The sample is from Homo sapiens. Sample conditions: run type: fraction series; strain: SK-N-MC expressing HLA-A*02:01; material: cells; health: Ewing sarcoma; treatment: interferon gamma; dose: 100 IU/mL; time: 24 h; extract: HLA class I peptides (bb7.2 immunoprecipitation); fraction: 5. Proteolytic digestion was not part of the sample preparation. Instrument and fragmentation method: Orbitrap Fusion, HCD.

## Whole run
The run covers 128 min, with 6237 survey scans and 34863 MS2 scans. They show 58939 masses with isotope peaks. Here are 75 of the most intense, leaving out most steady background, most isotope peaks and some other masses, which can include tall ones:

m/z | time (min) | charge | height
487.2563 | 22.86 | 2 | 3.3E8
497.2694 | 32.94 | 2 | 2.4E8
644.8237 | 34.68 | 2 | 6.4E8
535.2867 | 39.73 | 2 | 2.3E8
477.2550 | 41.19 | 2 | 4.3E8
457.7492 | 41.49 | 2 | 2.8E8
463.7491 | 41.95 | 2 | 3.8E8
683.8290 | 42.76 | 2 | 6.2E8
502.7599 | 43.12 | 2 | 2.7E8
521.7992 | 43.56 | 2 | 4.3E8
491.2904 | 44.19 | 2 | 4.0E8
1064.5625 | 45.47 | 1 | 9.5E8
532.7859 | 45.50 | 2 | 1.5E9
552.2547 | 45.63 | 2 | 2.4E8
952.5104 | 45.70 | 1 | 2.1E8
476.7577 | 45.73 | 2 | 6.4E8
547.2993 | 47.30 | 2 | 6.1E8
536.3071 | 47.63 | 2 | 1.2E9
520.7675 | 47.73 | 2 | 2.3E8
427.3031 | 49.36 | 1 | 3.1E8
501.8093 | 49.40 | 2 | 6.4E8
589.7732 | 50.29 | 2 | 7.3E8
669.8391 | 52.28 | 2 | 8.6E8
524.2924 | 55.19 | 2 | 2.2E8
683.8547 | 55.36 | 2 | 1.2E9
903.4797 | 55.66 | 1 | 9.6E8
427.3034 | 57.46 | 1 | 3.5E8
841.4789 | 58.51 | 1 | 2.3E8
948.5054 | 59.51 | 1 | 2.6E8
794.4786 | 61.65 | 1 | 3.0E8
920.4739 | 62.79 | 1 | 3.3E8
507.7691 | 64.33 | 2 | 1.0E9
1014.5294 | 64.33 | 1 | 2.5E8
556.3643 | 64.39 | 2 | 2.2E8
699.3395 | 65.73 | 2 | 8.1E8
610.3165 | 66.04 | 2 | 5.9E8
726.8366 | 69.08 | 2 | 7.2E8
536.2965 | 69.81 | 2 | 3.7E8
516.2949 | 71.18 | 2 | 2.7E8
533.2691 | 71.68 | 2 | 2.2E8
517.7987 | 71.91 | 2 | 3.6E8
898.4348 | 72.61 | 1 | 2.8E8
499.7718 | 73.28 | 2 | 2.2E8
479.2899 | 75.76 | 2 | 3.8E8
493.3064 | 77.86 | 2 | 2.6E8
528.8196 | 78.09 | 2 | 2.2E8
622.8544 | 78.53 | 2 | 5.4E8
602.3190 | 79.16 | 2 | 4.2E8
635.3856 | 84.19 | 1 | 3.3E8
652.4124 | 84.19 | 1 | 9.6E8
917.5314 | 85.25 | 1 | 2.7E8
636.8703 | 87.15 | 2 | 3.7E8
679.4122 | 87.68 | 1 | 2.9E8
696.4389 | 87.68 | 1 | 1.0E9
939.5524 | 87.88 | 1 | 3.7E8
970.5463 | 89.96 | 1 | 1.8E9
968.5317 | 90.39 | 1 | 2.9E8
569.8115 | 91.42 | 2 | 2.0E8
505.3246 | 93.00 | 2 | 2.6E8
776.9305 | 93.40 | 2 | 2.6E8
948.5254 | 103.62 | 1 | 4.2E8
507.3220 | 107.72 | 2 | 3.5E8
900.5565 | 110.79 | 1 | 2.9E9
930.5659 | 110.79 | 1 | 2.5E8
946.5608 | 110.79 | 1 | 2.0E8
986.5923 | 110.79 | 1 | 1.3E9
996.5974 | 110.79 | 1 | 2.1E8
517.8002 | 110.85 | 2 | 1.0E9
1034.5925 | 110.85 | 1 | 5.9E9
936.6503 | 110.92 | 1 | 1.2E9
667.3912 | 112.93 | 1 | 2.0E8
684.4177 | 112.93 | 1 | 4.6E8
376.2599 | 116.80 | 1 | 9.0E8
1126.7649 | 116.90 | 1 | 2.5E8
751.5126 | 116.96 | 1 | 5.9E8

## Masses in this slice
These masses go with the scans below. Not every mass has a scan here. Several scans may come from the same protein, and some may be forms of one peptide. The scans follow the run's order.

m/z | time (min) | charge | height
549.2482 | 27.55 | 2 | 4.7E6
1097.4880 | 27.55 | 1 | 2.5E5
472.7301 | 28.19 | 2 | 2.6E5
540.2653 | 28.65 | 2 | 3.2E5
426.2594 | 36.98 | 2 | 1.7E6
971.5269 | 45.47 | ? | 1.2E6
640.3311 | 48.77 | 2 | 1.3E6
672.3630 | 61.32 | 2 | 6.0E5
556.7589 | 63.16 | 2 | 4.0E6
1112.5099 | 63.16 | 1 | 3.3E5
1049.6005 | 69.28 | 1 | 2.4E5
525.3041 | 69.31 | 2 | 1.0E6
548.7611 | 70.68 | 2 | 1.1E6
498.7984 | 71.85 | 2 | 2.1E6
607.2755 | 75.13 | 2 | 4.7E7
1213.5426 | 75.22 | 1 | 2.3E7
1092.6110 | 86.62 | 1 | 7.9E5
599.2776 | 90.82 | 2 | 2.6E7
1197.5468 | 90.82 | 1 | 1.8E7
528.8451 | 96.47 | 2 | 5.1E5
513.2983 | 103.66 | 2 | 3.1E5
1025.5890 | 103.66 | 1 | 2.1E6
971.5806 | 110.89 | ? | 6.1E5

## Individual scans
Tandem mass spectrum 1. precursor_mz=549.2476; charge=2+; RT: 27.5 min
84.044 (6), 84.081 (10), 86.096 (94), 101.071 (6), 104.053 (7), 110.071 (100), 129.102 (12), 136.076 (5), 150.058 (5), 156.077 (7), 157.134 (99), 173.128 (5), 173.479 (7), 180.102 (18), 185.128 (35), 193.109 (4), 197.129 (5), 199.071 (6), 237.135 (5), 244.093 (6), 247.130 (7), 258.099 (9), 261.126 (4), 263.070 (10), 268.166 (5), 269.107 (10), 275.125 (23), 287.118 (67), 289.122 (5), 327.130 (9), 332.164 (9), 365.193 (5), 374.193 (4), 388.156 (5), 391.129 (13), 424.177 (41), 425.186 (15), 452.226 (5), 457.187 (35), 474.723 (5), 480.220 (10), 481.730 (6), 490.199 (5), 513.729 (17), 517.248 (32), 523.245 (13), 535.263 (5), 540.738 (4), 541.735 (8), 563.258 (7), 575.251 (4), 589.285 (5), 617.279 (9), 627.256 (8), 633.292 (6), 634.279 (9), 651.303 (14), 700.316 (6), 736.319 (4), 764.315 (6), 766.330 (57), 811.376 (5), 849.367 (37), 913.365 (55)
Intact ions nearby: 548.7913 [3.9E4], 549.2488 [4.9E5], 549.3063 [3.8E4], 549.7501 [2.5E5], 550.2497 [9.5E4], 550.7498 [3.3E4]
Fragment matches: 150.058 y1, 287.118 y2, 424.177 y3, 523.245 y4, 651.303 y5, 766.330 y6, 913.365 y7, 457.187 y7^2+, 513.729 y8^2+, 185.128 b2, 332.164 b3, 575.251 b5, 811.376 b7, 474.723 b8^2+, 269.107 y2-H2O, 634.279 y5-NH3, 849.367 y7-CH4SO, 425.186 y7-CH4SO^2+, 481.730 y8-CH4SO^2+, 268.166 b3-CH4SO, 157.134 a2, 517.248 precursor-CH4SO^2+, 540.738 precursor-NH3^2+, 237.135 internal-VH, 244.093 internal-DQ, 247.130 internal-HH-CO, 261.126 internal-LM[Oxidation], 263.070 internal-M[Oxidation]D, 275.125 internal-HH, 365.193 internal-QVH, 374.193 internal-VHH, 391.129 internal-M[Oxidation]DQ, 480.220 internal-DQVH, 490.199 internal-M[Oxidation]DQV, 84.044 imm(Q-NH3), 86.096 imm(L/I), 101.071 imm(Q), 104.053 imm(M), 110.071 imm(H)
Top candidate: ALM[Oxidation]DQVHHM
Chance of being right: 99%
Source protein: S100P-binding protein (S100PBP, Q96BU1)

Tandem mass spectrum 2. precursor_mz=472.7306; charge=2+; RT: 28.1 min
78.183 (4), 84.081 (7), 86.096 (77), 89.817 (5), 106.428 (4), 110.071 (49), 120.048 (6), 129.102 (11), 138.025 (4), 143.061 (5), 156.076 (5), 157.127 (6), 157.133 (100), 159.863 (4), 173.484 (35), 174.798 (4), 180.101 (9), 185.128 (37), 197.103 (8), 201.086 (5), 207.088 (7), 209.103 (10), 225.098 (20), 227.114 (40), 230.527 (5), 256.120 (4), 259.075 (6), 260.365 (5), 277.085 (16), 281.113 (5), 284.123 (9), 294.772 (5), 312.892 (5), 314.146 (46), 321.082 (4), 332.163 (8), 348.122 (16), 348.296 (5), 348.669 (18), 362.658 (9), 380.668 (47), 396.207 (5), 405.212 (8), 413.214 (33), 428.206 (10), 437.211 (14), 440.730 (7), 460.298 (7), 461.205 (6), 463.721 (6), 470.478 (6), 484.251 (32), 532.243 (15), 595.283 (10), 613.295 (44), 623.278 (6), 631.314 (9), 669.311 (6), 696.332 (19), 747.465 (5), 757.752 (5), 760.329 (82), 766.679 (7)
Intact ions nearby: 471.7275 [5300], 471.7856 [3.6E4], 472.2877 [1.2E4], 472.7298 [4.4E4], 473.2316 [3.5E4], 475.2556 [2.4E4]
Fragment matches: 227.114 y2, 314.146 y3, 413.214 y4, 484.251 y5, 613.295 y6, 760.329 y7, 380.668 y7^2+, 437.211 y8^2+, 185.128 b2, 332.163 b3, 461.205 b4, 532.243 b5, 631.314 b6, 428.206 b8^2+, 209.103 y2-H2O, 595.283 y6-H2O, 696.332 y7-CH4SO, 348.669 y7-CH4SO^2+, 405.212 y8-CH4SO^2+, 157.133 a2, 440.730 precursor-CH4SO^2+, 463.721 precursor-H2O^2+, 197.103 internal-SH-CO, 201.086 internal-EA, 207.088 internal-SH-H2O, 225.098 internal-SH, 259.075 internal-M[Oxidation]E-H2O, 277.085 internal-M[Oxidation]E, 348.122 internal-M[Oxidation]EA, 86.096 imm(L/I), 110.071 imm(H)
Top candidate: ALM[Oxidation]EAVSHA
Chance of being right: 99%
Source protein: Brefeldin A-inhibited guanine nucleotide-exchange protein 2 (ARFGEF2, Q9Y6D5)

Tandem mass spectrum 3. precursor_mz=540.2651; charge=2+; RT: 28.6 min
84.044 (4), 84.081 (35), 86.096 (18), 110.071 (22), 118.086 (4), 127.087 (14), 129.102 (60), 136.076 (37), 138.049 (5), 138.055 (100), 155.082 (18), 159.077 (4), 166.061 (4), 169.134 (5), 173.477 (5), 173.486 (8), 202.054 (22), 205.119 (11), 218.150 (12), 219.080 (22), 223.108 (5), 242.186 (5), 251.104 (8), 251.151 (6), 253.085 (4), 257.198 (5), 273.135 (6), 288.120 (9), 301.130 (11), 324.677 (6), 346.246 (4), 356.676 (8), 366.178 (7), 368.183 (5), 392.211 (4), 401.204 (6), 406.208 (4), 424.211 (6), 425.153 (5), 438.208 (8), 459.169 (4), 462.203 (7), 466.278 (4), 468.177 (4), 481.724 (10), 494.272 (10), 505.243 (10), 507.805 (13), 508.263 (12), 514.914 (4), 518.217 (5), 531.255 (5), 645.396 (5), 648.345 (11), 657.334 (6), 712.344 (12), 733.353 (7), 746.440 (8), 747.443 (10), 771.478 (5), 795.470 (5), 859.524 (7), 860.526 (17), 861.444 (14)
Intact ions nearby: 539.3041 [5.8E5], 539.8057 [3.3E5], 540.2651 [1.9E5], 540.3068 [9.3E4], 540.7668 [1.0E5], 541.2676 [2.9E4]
Fragment matches: 118.086 y1, 205.119 y2, 368.183 y3, 505.243 y4, 733.353 y6, 861.444 y7, 219.080 b2, 462.203 b4, 712.344 b6, 356.676 b6^2+, 438.208 b7^2+, 481.724 b8^2+, 155.082 b2-CH4SO, 648.345 b6-CH4SO, 508.263 precursor-CH4SO^2+, 531.255 precursor-H2O^2+, 366.178 internal-DIH, 494.272 internal-KDIH, 84.081 imm(K-NH3), 86.096 imm(L/I), 110.071 imm(H), 136.076 imm(Y)
Top candidate: AM[Oxidation]KDIHYSV
Chance of being right: 99%
Source protein: Ribosome maturation protein SBDS (SBDS, Q9Y3A5)
Probably co-isolated: AM[Oxidation]LTGELKKA (2+), giving 218.150 y2, 346.246 y3, 645.396 y6, 746.440 y7, 859.524 y8

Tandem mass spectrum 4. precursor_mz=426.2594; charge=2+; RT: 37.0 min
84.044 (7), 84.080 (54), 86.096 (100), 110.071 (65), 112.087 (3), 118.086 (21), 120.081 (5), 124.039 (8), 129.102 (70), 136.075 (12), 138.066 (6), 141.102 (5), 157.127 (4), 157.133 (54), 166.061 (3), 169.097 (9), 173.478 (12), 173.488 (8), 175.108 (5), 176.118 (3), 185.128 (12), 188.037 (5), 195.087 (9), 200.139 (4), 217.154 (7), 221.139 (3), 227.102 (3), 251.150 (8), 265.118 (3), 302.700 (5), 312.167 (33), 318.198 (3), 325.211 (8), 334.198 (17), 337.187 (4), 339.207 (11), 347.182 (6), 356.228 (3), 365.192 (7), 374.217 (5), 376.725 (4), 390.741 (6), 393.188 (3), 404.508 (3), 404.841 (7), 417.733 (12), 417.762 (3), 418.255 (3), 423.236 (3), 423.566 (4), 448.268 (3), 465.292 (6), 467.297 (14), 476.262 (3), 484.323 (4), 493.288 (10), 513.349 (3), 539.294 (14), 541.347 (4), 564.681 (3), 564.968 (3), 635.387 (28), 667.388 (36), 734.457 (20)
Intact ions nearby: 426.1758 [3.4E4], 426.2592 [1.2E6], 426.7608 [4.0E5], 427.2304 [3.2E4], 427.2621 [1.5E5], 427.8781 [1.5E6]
Fragment matches: 118.086 y1, 175.108 y2, 312.167 y3, 539.294 y5, 667.388 y6, 334.198 y6^2+, 390.741 y7^2+, 185.128 b2, 339.207 b6^2+, 157.133 a2, 195.087 internal-HG, 251.150 internal-IH, 356.228 internal-IKN, 365.192 internal-NIH, 493.288 internal-KNIH, 84.080 imm(K-NH3), 86.096 imm(L/I), 110.071 imm(H)
Top candidate: AIKNIHGV
Chance of being right: 90%
Source protein: Dynamin-2 (DNM2, P50570)

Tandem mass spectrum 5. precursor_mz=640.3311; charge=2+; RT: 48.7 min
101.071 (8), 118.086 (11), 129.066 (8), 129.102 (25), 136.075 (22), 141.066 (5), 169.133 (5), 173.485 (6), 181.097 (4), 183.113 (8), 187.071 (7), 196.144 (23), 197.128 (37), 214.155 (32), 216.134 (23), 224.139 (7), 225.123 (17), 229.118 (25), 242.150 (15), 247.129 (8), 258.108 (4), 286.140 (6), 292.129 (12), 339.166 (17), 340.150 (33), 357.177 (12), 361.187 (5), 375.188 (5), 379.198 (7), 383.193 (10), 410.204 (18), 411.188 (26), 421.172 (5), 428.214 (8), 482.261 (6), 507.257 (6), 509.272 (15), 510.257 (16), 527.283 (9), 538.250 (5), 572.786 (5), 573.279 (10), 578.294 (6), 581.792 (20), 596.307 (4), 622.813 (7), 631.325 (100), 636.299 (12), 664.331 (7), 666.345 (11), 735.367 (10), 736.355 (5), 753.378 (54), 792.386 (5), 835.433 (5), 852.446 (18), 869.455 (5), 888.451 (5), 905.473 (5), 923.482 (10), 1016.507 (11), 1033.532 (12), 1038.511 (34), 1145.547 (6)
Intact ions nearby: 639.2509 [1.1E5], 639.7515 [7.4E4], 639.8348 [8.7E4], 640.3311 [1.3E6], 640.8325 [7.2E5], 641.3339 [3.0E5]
Fragment matches: 118.086 y1, 247.129 y2, 375.188 y3, 538.250 y4, 666.345 y5, 753.378 y6, 852.446 y7, 923.482 y8, 1038.511 y9, 242.150 b2, 357.177 b3, 428.214 b4, 527.283 b5, 905.473 b8, 1033.532 b9, 581.792 b10^2+, 229.118 y2-H2O, 735.367 y6-H2O, 736.355 y6-NH3, 224.139 b2-H2O, 225.123 b2-NH3, 339.166 b3-H2O, 340.150 b3-NH3, 410.204 b4-H2O, 411.188 b4-NH3, 509.272 b5-H2O, 510.257 b5-NH3, 596.307 b6-H2O, 888.451 b8-NH3, 1016.507 b9-NH3, 1145.547 b10-NH3, 572.786 b10-H2O^2+, 573.279 b10-NH3^2+, 101.071 a1, 214.155 a2, 631.325 precursor-H2O^2+, 187.071 internal-DA, 216.134 internal-SK, 258.108 internal-QE, 286.140 internal-DAV, 292.129 internal-YQ, 361.187 internal-SKY-H2O, 379.198 internal-SKY, 421.172 internal-YQE, 507.257 internal-SKYQ, 136.075 imm(Y)
Top candidate: QLDAVSKYQEV
Chance of being right: 99%
Source protein: Caprin-1 (CAPRIN1, Q14444)

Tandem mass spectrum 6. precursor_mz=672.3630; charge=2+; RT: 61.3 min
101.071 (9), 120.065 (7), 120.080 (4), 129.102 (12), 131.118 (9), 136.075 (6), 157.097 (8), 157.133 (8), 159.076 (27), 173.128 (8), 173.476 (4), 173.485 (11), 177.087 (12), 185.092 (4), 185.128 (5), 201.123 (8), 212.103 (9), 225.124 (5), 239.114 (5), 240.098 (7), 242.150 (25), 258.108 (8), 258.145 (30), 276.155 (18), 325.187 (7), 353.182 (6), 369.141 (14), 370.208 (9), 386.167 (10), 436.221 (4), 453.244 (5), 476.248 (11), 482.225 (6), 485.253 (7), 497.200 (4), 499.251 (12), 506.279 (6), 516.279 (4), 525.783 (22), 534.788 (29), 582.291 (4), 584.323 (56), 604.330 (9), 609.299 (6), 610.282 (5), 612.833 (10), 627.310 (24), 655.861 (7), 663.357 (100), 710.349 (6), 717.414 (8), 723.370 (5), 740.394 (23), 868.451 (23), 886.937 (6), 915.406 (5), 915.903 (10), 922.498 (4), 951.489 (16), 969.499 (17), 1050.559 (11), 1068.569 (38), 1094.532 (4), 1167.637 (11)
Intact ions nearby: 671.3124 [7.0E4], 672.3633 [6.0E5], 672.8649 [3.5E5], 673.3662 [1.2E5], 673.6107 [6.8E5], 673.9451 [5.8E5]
Fragment matches: 120.065 y1, 177.087 y2, 276.155 y3, 604.330 y6, 717.414 y7, 242.150 b2, 370.208 b3, 499.251 b4, 627.310 b5, 740.394 b6, 868.451 b7, 969.499 b8, 1068.569 b9, 1167.637 b10, 159.076 y2-H2O, 258.145 y3-H2O, 225.124 b2-NH3, 353.182 b3-NH3, 482.225 b4-NH3, 609.299 b5-H2O, 610.282 b5-NH3, 723.370 b6-NH3, 951.489 b8-H2O, 1050.559 b9-H2O, 663.357 precursor-H2O^2+, 129.102 internal-VG-CO, 157.097 internal-VG, 173.128 internal-TV-CO, 201.123 internal-TV, 240.098 internal-QE-H2O, 258.108 internal-QE, 386.167 internal-QQE, 101.071 imm(Q)
Top candidate: LQQEQLQTVVGT
Chance of being right: 99%
Source protein: Caprin-1 (CAPRIN1, Q14444)

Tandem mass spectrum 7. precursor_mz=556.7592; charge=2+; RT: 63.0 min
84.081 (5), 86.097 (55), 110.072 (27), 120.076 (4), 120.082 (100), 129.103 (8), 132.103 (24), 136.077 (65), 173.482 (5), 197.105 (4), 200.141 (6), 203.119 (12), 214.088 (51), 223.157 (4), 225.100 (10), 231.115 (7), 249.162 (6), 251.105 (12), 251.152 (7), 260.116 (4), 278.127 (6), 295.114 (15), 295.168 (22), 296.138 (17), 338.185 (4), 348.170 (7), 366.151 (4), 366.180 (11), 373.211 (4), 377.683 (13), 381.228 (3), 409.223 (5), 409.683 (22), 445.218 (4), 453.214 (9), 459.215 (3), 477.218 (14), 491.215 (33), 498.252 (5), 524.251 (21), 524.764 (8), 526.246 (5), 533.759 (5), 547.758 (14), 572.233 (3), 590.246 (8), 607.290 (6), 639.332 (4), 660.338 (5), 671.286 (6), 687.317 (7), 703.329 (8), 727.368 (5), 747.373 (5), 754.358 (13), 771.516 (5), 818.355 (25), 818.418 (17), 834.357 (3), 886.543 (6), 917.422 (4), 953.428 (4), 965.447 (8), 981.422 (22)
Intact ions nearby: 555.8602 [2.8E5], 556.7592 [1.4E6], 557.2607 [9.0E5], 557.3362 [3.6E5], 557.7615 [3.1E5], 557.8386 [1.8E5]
Fragment matches: 132.103 y1, 295.168 y2, 660.338 y5, 747.373 y6, 818.418 y7, 965.447 y8, 295.114 b2, 366.151 b3, 590.246 b5, 703.329 b6, 818.355 b7, 409.683 b7^2+, 981.422 b8, 491.215 b8^2+, 231.115 b2-CH4SO, 526.246 b5-CH4SO, 572.233 b5-H2O, 639.332 b6-CH4SO, 754.358 b7-CH4SO, 917.422 b8-CH4SO, 953.428 a8, 524.764 precursor-CH4SO^2+, 547.758 precursor-H2O^2+, 197.105 internal-SH-CO, 223.157 internal-HL-CO, 225.100 internal-SH, 251.152 internal-HL, 278.127 internal-ASH-H2O, 296.138 internal-ASH, 338.185 internal-SHL, 366.180 internal-HLD, 409.223 internal-ASHL, 453.214 internal-SHLD, 86.097 imm(L/I), 110.072 imm(H), 120.082 imm(F), 136.077 imm(Y)
Top candidate: FM[Oxidation]ASHLDYL
Chance of being right: 99%
Source protein: Serine-protein kinase ATM (ATM, Q13315)

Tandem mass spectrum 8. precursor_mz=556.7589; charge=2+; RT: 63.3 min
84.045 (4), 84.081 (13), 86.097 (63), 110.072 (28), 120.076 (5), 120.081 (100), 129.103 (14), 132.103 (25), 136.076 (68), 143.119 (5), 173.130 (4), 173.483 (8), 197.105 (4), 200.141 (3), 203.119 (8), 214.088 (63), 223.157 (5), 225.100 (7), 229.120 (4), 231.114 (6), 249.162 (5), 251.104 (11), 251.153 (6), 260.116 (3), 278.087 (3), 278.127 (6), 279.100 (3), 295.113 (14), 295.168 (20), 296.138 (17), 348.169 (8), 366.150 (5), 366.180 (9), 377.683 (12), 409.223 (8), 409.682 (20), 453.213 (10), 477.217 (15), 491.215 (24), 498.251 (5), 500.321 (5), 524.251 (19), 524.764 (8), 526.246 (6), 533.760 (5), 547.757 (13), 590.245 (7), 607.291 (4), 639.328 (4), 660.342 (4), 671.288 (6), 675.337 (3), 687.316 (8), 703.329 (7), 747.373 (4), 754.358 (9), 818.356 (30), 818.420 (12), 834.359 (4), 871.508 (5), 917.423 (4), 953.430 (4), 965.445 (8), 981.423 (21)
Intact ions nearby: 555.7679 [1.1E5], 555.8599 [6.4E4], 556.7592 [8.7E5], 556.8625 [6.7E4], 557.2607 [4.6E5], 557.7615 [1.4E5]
The same precursor as scan 7 and at about the same time. Shared peaks include that scan's b7^2+, b8, b8^2+, y1, y2, y5, y6 and y8.
Fragment matches: 132.103 y1, 295.168 y2, 660.342 y5, 747.373 y6, 965.445 y8, 295.113 b2, 366.150 b3, 590.245 b5, 703.329 b6, 818.356 b7, 409.682 b7^2+, 981.423 b8, 491.215 b8^2+, 231.114 b2-CH4SO, 526.246 b5-CH4SO, 639.328 b6-CH4SO, 754.358 b7-CH4SO, 917.423 b8-CH4SO, 675.337 a6, 953.430 a8, 524.764 precursor-CH4SO^2+, 547.757 precursor-H2O^2+, 197.105 internal-SH-CO, 223.157 internal-HL-CO, 225.100 internal-SH, 229.120 internal-LD, 251.104 internal-DY-CO, 251.153 internal-HL, 278.127 internal-ASH-H2O, 279.100 internal-DY, 296.138 internal-ASH, 366.180 internal-HLD, 409.223 internal-ASHL, 453.213 internal-SHLD, 86.097 imm(L/I), 110.072 imm(H), 120.081 imm(F), 136.076 imm(Y)
Top candidate: FM[Oxidation]ASHLDYL
Chance of being right: 99%
Source protein: Serine-protein kinase ATM (ATM, Q13315)

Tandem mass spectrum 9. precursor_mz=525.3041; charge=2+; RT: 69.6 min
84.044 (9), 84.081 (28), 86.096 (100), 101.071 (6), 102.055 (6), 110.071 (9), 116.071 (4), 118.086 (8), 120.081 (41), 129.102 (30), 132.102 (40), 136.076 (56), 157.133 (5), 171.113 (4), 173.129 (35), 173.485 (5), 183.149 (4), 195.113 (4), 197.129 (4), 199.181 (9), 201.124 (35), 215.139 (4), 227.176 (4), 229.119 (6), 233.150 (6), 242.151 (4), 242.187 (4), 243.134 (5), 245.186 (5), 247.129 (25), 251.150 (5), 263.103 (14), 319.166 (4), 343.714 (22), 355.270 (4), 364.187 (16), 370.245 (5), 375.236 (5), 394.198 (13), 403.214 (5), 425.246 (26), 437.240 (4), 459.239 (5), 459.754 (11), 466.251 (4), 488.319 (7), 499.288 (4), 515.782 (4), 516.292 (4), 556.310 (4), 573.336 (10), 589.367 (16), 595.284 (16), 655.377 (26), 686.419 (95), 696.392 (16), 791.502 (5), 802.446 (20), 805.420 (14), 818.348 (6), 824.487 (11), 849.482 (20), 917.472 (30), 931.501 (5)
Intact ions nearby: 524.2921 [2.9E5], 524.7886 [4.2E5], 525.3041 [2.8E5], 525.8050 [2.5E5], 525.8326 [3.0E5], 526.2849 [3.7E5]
Fragment matches: 132.102 y1, 375.236 y3, 488.319 y4, 589.367 y5, 686.419 y6, 343.714 y6^2+, 849.482 y7, 425.246 y7^2+, 201.124 b2, 364.187 b3, 459.754 b8^2+, 173.129 a2, 197.129 internal-TL-H2O, 215.139 internal-TL, 86.096 imm(L/I), 136.076 imm(Y)
Top candidate: SLYPTLSRL
Chance of being right: 99%
Source protein: Serine-protein kinase ATM (ATM, Q13315)
Probably co-isolated: KIQEGVFDI (2+), giving 242.187 b2, 247.129 y2, 370.245 b3, 394.198 y3, 499.288 b4, 556.310 b5, 655.377 b6, 802.446 b7, 917.472 b8

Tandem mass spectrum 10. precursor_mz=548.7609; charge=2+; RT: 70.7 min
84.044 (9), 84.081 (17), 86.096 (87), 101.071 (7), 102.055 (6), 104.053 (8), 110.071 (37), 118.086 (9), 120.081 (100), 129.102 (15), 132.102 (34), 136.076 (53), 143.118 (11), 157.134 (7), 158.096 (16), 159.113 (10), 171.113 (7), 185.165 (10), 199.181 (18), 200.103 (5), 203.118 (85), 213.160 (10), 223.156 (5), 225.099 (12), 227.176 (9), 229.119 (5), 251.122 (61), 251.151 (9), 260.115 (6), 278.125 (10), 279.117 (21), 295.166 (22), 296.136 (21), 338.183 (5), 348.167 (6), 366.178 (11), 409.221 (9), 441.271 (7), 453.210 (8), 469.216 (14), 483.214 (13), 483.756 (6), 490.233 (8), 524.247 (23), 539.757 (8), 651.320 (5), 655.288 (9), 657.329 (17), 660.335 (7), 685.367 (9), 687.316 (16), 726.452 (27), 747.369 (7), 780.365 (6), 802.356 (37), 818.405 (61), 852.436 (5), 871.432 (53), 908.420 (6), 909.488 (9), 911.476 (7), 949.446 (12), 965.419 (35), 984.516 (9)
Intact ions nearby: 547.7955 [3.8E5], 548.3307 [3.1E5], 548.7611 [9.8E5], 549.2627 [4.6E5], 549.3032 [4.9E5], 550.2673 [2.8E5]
Against scan 8, the neutral mass is about 16.00 Da lighter. The peaks in common include that scan's y1, y2, y5 and y6. Shifted by that mass, divided by the ion's charge: that scan's b2 to 279.117, b7 to 802.356, b8 to 965.419, b8^2+ to 483.214, y8 to 949.446.
Fragment matches: 132.102 y1, 295.166 y2, 660.335 y5, 747.369 y6, 818.405 y7, 949.446 y8, 279.117 b2, 802.356 b7, 965.419 b8, 483.214 b8^2+, 251.122 a2, 539.757 precursor-H2O^2+, 223.156 internal-HL-CO, 225.099 internal-SH, 229.119 internal-LD, 251.151 internal-HL, 278.125 internal-ASH-H2O, 296.136 internal-ASH, 338.183 internal-SHL, 366.178 internal-HLD, 409.221 internal-ASHL, 453.210 internal-SHLD, 86.096 imm(L/I), 104.053 imm(M), 110.071 imm(H), 120.081 imm(F), 136.076 imm(Y)
Top candidate: FMASHLDYL
Chance of being right: 99%
Source protein: Serine-protein kinase ATM (ATM, Q13315)

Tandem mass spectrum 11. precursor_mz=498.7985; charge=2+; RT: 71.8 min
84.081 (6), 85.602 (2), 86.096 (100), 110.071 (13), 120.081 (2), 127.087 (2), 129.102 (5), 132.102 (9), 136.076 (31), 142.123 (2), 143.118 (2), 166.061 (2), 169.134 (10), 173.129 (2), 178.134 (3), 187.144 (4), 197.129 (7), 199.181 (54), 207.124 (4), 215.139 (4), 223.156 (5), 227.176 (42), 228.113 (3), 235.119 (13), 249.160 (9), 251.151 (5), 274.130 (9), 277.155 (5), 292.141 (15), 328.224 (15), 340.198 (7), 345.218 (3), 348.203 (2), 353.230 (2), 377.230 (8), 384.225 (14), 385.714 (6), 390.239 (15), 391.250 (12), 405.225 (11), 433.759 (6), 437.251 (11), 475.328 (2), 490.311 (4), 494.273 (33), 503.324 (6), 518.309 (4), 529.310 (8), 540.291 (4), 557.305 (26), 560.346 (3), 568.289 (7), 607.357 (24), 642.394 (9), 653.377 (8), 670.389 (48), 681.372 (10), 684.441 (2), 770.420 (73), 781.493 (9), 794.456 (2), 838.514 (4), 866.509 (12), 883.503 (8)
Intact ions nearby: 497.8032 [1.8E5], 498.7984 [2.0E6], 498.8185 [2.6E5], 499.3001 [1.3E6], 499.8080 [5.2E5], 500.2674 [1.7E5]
Fragment matches: 340.198 y3, 437.251 y4, 494.273 y5, 607.357 y6, 770.420 y7, 385.714 y7^2+, 883.503 y8, 227.176 b2, 390.239 b3, 503.324 b4, 560.346 b5, 794.456 b7, 199.181 a2, 475.328 a4, 207.124 internal-PH-CO, 223.156 internal-HI-CO, 235.119 internal-PH, 249.160 internal-LY-CO, 251.151 internal-HI, 277.155 internal-LY, 292.141 internal-GPH, 348.203 internal-PHI, 405.225 internal-LGPH, 86.096 imm(L/I), 110.071 imm(H), 136.076 imm(Y)
Top candidate: LLYLGPHIA
Chance of being right: 99%
Source protein: Vacuole membrane protein 1 (VMP1, Q96GC9)

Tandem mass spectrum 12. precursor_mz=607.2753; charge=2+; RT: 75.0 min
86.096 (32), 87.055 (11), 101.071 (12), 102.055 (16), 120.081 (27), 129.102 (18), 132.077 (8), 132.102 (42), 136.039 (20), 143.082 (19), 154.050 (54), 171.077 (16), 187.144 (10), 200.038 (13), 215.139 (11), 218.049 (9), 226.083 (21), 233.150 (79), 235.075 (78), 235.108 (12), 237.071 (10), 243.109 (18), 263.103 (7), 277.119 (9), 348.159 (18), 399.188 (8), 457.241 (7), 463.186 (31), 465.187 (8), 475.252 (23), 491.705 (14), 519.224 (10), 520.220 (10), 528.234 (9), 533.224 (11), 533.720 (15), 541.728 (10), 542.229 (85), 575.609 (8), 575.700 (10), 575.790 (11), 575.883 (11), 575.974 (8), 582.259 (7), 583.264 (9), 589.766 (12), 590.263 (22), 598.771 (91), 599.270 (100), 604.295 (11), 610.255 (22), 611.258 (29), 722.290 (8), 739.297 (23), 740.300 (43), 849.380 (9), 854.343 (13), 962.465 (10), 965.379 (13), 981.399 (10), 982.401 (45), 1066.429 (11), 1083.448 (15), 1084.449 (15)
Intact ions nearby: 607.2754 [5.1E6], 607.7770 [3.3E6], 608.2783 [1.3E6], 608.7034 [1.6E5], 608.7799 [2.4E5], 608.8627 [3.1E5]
Fragment matches: 132.102 y1, 233.150 y2, 475.252 y4, 604.295 y5, 235.075 b2, 348.159 b3, 463.186 b4, 610.255 b5, 739.297 b6, 981.399 b8, 215.139 y2-H2O, 457.241 y4-H2O, 171.077 b2-CH4SO, 399.188 b4-CH4SO, 582.259 a5, 519.224 internal-FENQ, 86.096 imm(L/I), 87.055 imm(N), 101.071 imm(Q), 102.055 imm(E), 120.081 imm(F)
Top candidate: SM[Oxidation]LDFENQTL
Chance of being right: 99%
Source protein: Caprin-1 (CAPRIN1, Q14444)

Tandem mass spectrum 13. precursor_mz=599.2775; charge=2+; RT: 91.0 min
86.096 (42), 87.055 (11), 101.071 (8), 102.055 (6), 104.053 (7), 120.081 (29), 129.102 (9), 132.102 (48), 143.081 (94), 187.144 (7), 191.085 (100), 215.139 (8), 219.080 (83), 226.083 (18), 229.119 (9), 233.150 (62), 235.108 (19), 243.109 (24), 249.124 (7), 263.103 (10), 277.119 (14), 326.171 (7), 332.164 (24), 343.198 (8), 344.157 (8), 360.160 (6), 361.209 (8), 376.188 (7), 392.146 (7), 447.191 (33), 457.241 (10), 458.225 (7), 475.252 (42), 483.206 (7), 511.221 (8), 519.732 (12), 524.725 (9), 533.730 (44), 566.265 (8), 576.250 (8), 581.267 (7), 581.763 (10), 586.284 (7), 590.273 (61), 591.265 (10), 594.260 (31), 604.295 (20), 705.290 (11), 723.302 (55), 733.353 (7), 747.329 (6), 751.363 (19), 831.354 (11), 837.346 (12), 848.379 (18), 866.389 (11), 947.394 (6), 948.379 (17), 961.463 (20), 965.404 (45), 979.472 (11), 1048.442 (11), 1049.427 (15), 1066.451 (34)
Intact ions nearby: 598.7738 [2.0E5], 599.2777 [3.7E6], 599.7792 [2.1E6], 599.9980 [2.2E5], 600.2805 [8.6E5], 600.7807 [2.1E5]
Against scan 12, this peptide measures about 16.00 Da lighter. Shared peaks include scan 12's y1, y2, y4 and y5. Moved by the same mass: that scan's b2 to 219.080, b3 to 332.164, b4 to 447.191, b5 to 594.260, b6 to 723.302.
Fragment matches: 132.102 y1, 233.150 y2, 361.209 y3, 475.252 y4, 604.295 y5, 751.363 y6, 866.389 y7, 979.472 y8, 219.080 b2, 332.164 b3, 447.191 b4, 594.260 b5, 723.302 b6, 837.346 b7, 965.404 b8, 1066.451 b9, 215.139 y2-H2O, 343.198 y3-H2O, 457.241 y4-H2O, 458.225 y4-NH3, 586.284 y5-H2O, 733.353 y6-H2O, 848.379 y7-H2O, 961.463 y8-H2O, 576.250 b5-H2O, 705.290 b6-H2O, 947.394 b8-H2O, 948.379 b8-NH3, 1048.442 b9-H2O, 1049.427 b9-NH3, 191.085 a2, 566.265 a5, 590.273 precursor-H2O^2+, 229.119 internal-LD, 235.108 internal-DF-CO, 243.109 internal-NQ, 249.124 internal-FE-CO, 263.103 internal-DF, 277.119 internal-FE, 344.157 internal-NQT, 360.160 internal-MLD, 376.188 internal-LDF, 392.146 internal-DFE, 86.096 imm(L/I), 87.055 imm(N), 101.071 imm(Q), 102.055 imm(E), 104.053 imm(M), 120.081 imm(F)
Top candidate: SMLDFENQTL
Chance of being right: 99%
Source protein: Caprin-1 (CAPRIN1, Q14444)

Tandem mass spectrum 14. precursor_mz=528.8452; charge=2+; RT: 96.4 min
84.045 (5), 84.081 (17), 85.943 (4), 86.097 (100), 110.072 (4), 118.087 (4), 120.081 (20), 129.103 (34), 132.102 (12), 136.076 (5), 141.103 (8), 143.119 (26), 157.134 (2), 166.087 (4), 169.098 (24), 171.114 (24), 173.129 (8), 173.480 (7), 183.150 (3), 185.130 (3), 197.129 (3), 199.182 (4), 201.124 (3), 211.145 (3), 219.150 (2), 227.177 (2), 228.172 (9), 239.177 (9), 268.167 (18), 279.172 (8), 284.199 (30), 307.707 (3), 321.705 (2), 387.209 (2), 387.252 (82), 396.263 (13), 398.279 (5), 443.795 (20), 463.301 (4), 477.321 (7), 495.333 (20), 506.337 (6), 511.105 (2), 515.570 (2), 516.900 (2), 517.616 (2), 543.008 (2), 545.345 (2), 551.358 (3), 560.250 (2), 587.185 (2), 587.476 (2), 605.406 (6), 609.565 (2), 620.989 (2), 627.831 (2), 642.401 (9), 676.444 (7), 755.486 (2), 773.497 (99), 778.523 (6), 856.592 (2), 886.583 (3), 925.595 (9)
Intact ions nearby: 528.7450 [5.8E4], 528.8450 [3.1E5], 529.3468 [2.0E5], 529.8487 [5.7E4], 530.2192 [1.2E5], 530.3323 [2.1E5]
Fragment matches: 132.102 y1, 279.172 y2, 506.337 y4, 605.406 y5, 676.444 y6, 773.497 y7, 387.252 y7^2+, 886.583 y8, 443.795 y8^2+, 171.114 b2, 284.199 b3, 551.358 b6, 778.523 b8, 925.595 b9, 463.301 b9^2+, 143.119 a2, 141.103 internal-PA-CO, 169.098 internal-PA, 183.150 internal-LP-CO, 199.182 internal-LL-CO, 211.145 internal-LP, 227.177 internal-LL, 228.172 internal-VK, 268.167 internal-PAV, 396.263 internal-PAVK, 398.279 internal-AVKV, 495.333 internal-PAVKV, 642.401 internal-PAVKVF, 84.081 imm(K-NH3), 86.097 imm(L/I), 120.081 imm(F)
Top candidate: GLLPAVKVFL
Chance of being right: 99%
Source protein: Nonsense-mediated mRNA decay factor SMG5 (SMG5, Q9UPR3)

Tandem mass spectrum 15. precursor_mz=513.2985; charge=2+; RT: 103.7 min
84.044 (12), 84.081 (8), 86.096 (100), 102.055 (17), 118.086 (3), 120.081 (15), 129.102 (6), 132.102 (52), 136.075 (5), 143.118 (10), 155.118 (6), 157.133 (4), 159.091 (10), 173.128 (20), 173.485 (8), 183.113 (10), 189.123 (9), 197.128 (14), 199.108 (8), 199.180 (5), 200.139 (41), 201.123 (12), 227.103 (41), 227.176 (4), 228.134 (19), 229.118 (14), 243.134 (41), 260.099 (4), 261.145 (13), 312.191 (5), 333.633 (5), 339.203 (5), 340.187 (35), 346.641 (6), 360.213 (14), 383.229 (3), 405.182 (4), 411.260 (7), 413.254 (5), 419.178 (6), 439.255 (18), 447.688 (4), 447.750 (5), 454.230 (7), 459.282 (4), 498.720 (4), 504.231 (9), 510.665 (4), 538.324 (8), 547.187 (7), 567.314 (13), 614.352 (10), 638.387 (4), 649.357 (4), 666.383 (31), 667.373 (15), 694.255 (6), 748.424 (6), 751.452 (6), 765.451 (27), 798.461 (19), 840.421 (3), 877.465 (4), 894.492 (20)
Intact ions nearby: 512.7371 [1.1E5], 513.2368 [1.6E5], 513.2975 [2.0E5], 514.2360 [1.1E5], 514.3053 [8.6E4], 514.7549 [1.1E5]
Fragment matches: 132.102 y1, 261.145 y2, 360.213 y3, 459.282 y4, 798.461 y7, 228.134 b2, 454.230 b4, 567.314 b5, 666.383 b6, 765.451 b7, 894.492 b8, 243.134 y2-H2O, 649.357 b6-NH3, 748.424 b7-NH3, 877.465 b8-NH3, 200.139 a2, 638.387 a6, 199.108 internal-PE-CO, 201.123 internal-VE-CO, 227.103 internal-PE, 229.118 internal-VE, 340.187 internal-LPE, 439.255 internal-PEIV, 538.324 internal-PEIVV, 84.044 imm(E-H2O), 86.096 imm(L/I), 102.055 imm(E)
Top candidate: NLPEIVVEL
Chance of being right: 99%
Source protein: Serine-protein kinase ATM (ATM, Q13315)

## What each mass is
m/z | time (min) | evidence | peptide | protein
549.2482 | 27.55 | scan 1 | ALM[Oxidation]DQVHHM | S100PBP
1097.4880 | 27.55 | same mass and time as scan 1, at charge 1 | ALM[Oxidation]DQVHHM | S100PBP
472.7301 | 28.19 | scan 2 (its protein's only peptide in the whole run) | ALM[Oxidation]EAVSHA | ARFGEF2 (rests on one peptide)
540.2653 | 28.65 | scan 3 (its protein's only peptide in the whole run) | AM[Oxidation]KDIHYSV | SBDS (rests on one peptide)
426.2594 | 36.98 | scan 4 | AIKNIHGV | DNM2
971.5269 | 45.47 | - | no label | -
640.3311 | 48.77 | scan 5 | QLDAVSKYQEV | CAPRIN1
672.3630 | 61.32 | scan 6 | LQQEQLQTVVGT | CAPRIN1
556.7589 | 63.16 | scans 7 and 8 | FM[Oxidation]ASHLDYL | ATM
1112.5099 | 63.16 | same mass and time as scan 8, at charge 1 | FM[Oxidation]ASHLDYL | ATM
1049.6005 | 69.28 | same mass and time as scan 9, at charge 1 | SLYPTLSRL | ATM
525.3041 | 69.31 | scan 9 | SLYPTLSRL | ATM
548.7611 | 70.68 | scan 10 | FMASHLDYL | ATM
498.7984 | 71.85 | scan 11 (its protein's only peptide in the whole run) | LLYLGPHIA | VMP1 (rests on one peptide)
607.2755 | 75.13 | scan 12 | SM[Oxidation]LDFENQTL | CAPRIN1
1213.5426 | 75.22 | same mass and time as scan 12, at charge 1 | SM[Oxidation]LDFENQTL | CAPRIN1
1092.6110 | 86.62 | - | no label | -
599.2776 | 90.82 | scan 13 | SMLDFENQTL | CAPRIN1
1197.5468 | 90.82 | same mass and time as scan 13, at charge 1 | SMLDFENQTL | CAPRIN1
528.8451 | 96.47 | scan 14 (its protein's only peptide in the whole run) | GLLPAVKVFL | SMG5 (rests on one peptide)
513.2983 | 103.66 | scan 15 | NLPEIVVEL | ATM
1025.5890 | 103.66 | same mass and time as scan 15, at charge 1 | NLPEIVVEL | ATM
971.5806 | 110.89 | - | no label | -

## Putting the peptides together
- Scans 5, 6, 12 and 13: 3 peptides of Caprin-1 (CAPRIN1, Q14444). These scans cover residues 92-102, 376-385 and 561-572 of its 709 residues.
- Scans 7, 8, 9, 10 and 15: 3 peptides of Serine-protein kinase ATM (ATM, Q13315). These scans cover residues 1209-1217, 1339-1347 and 2168-2176 of its 3056 residues.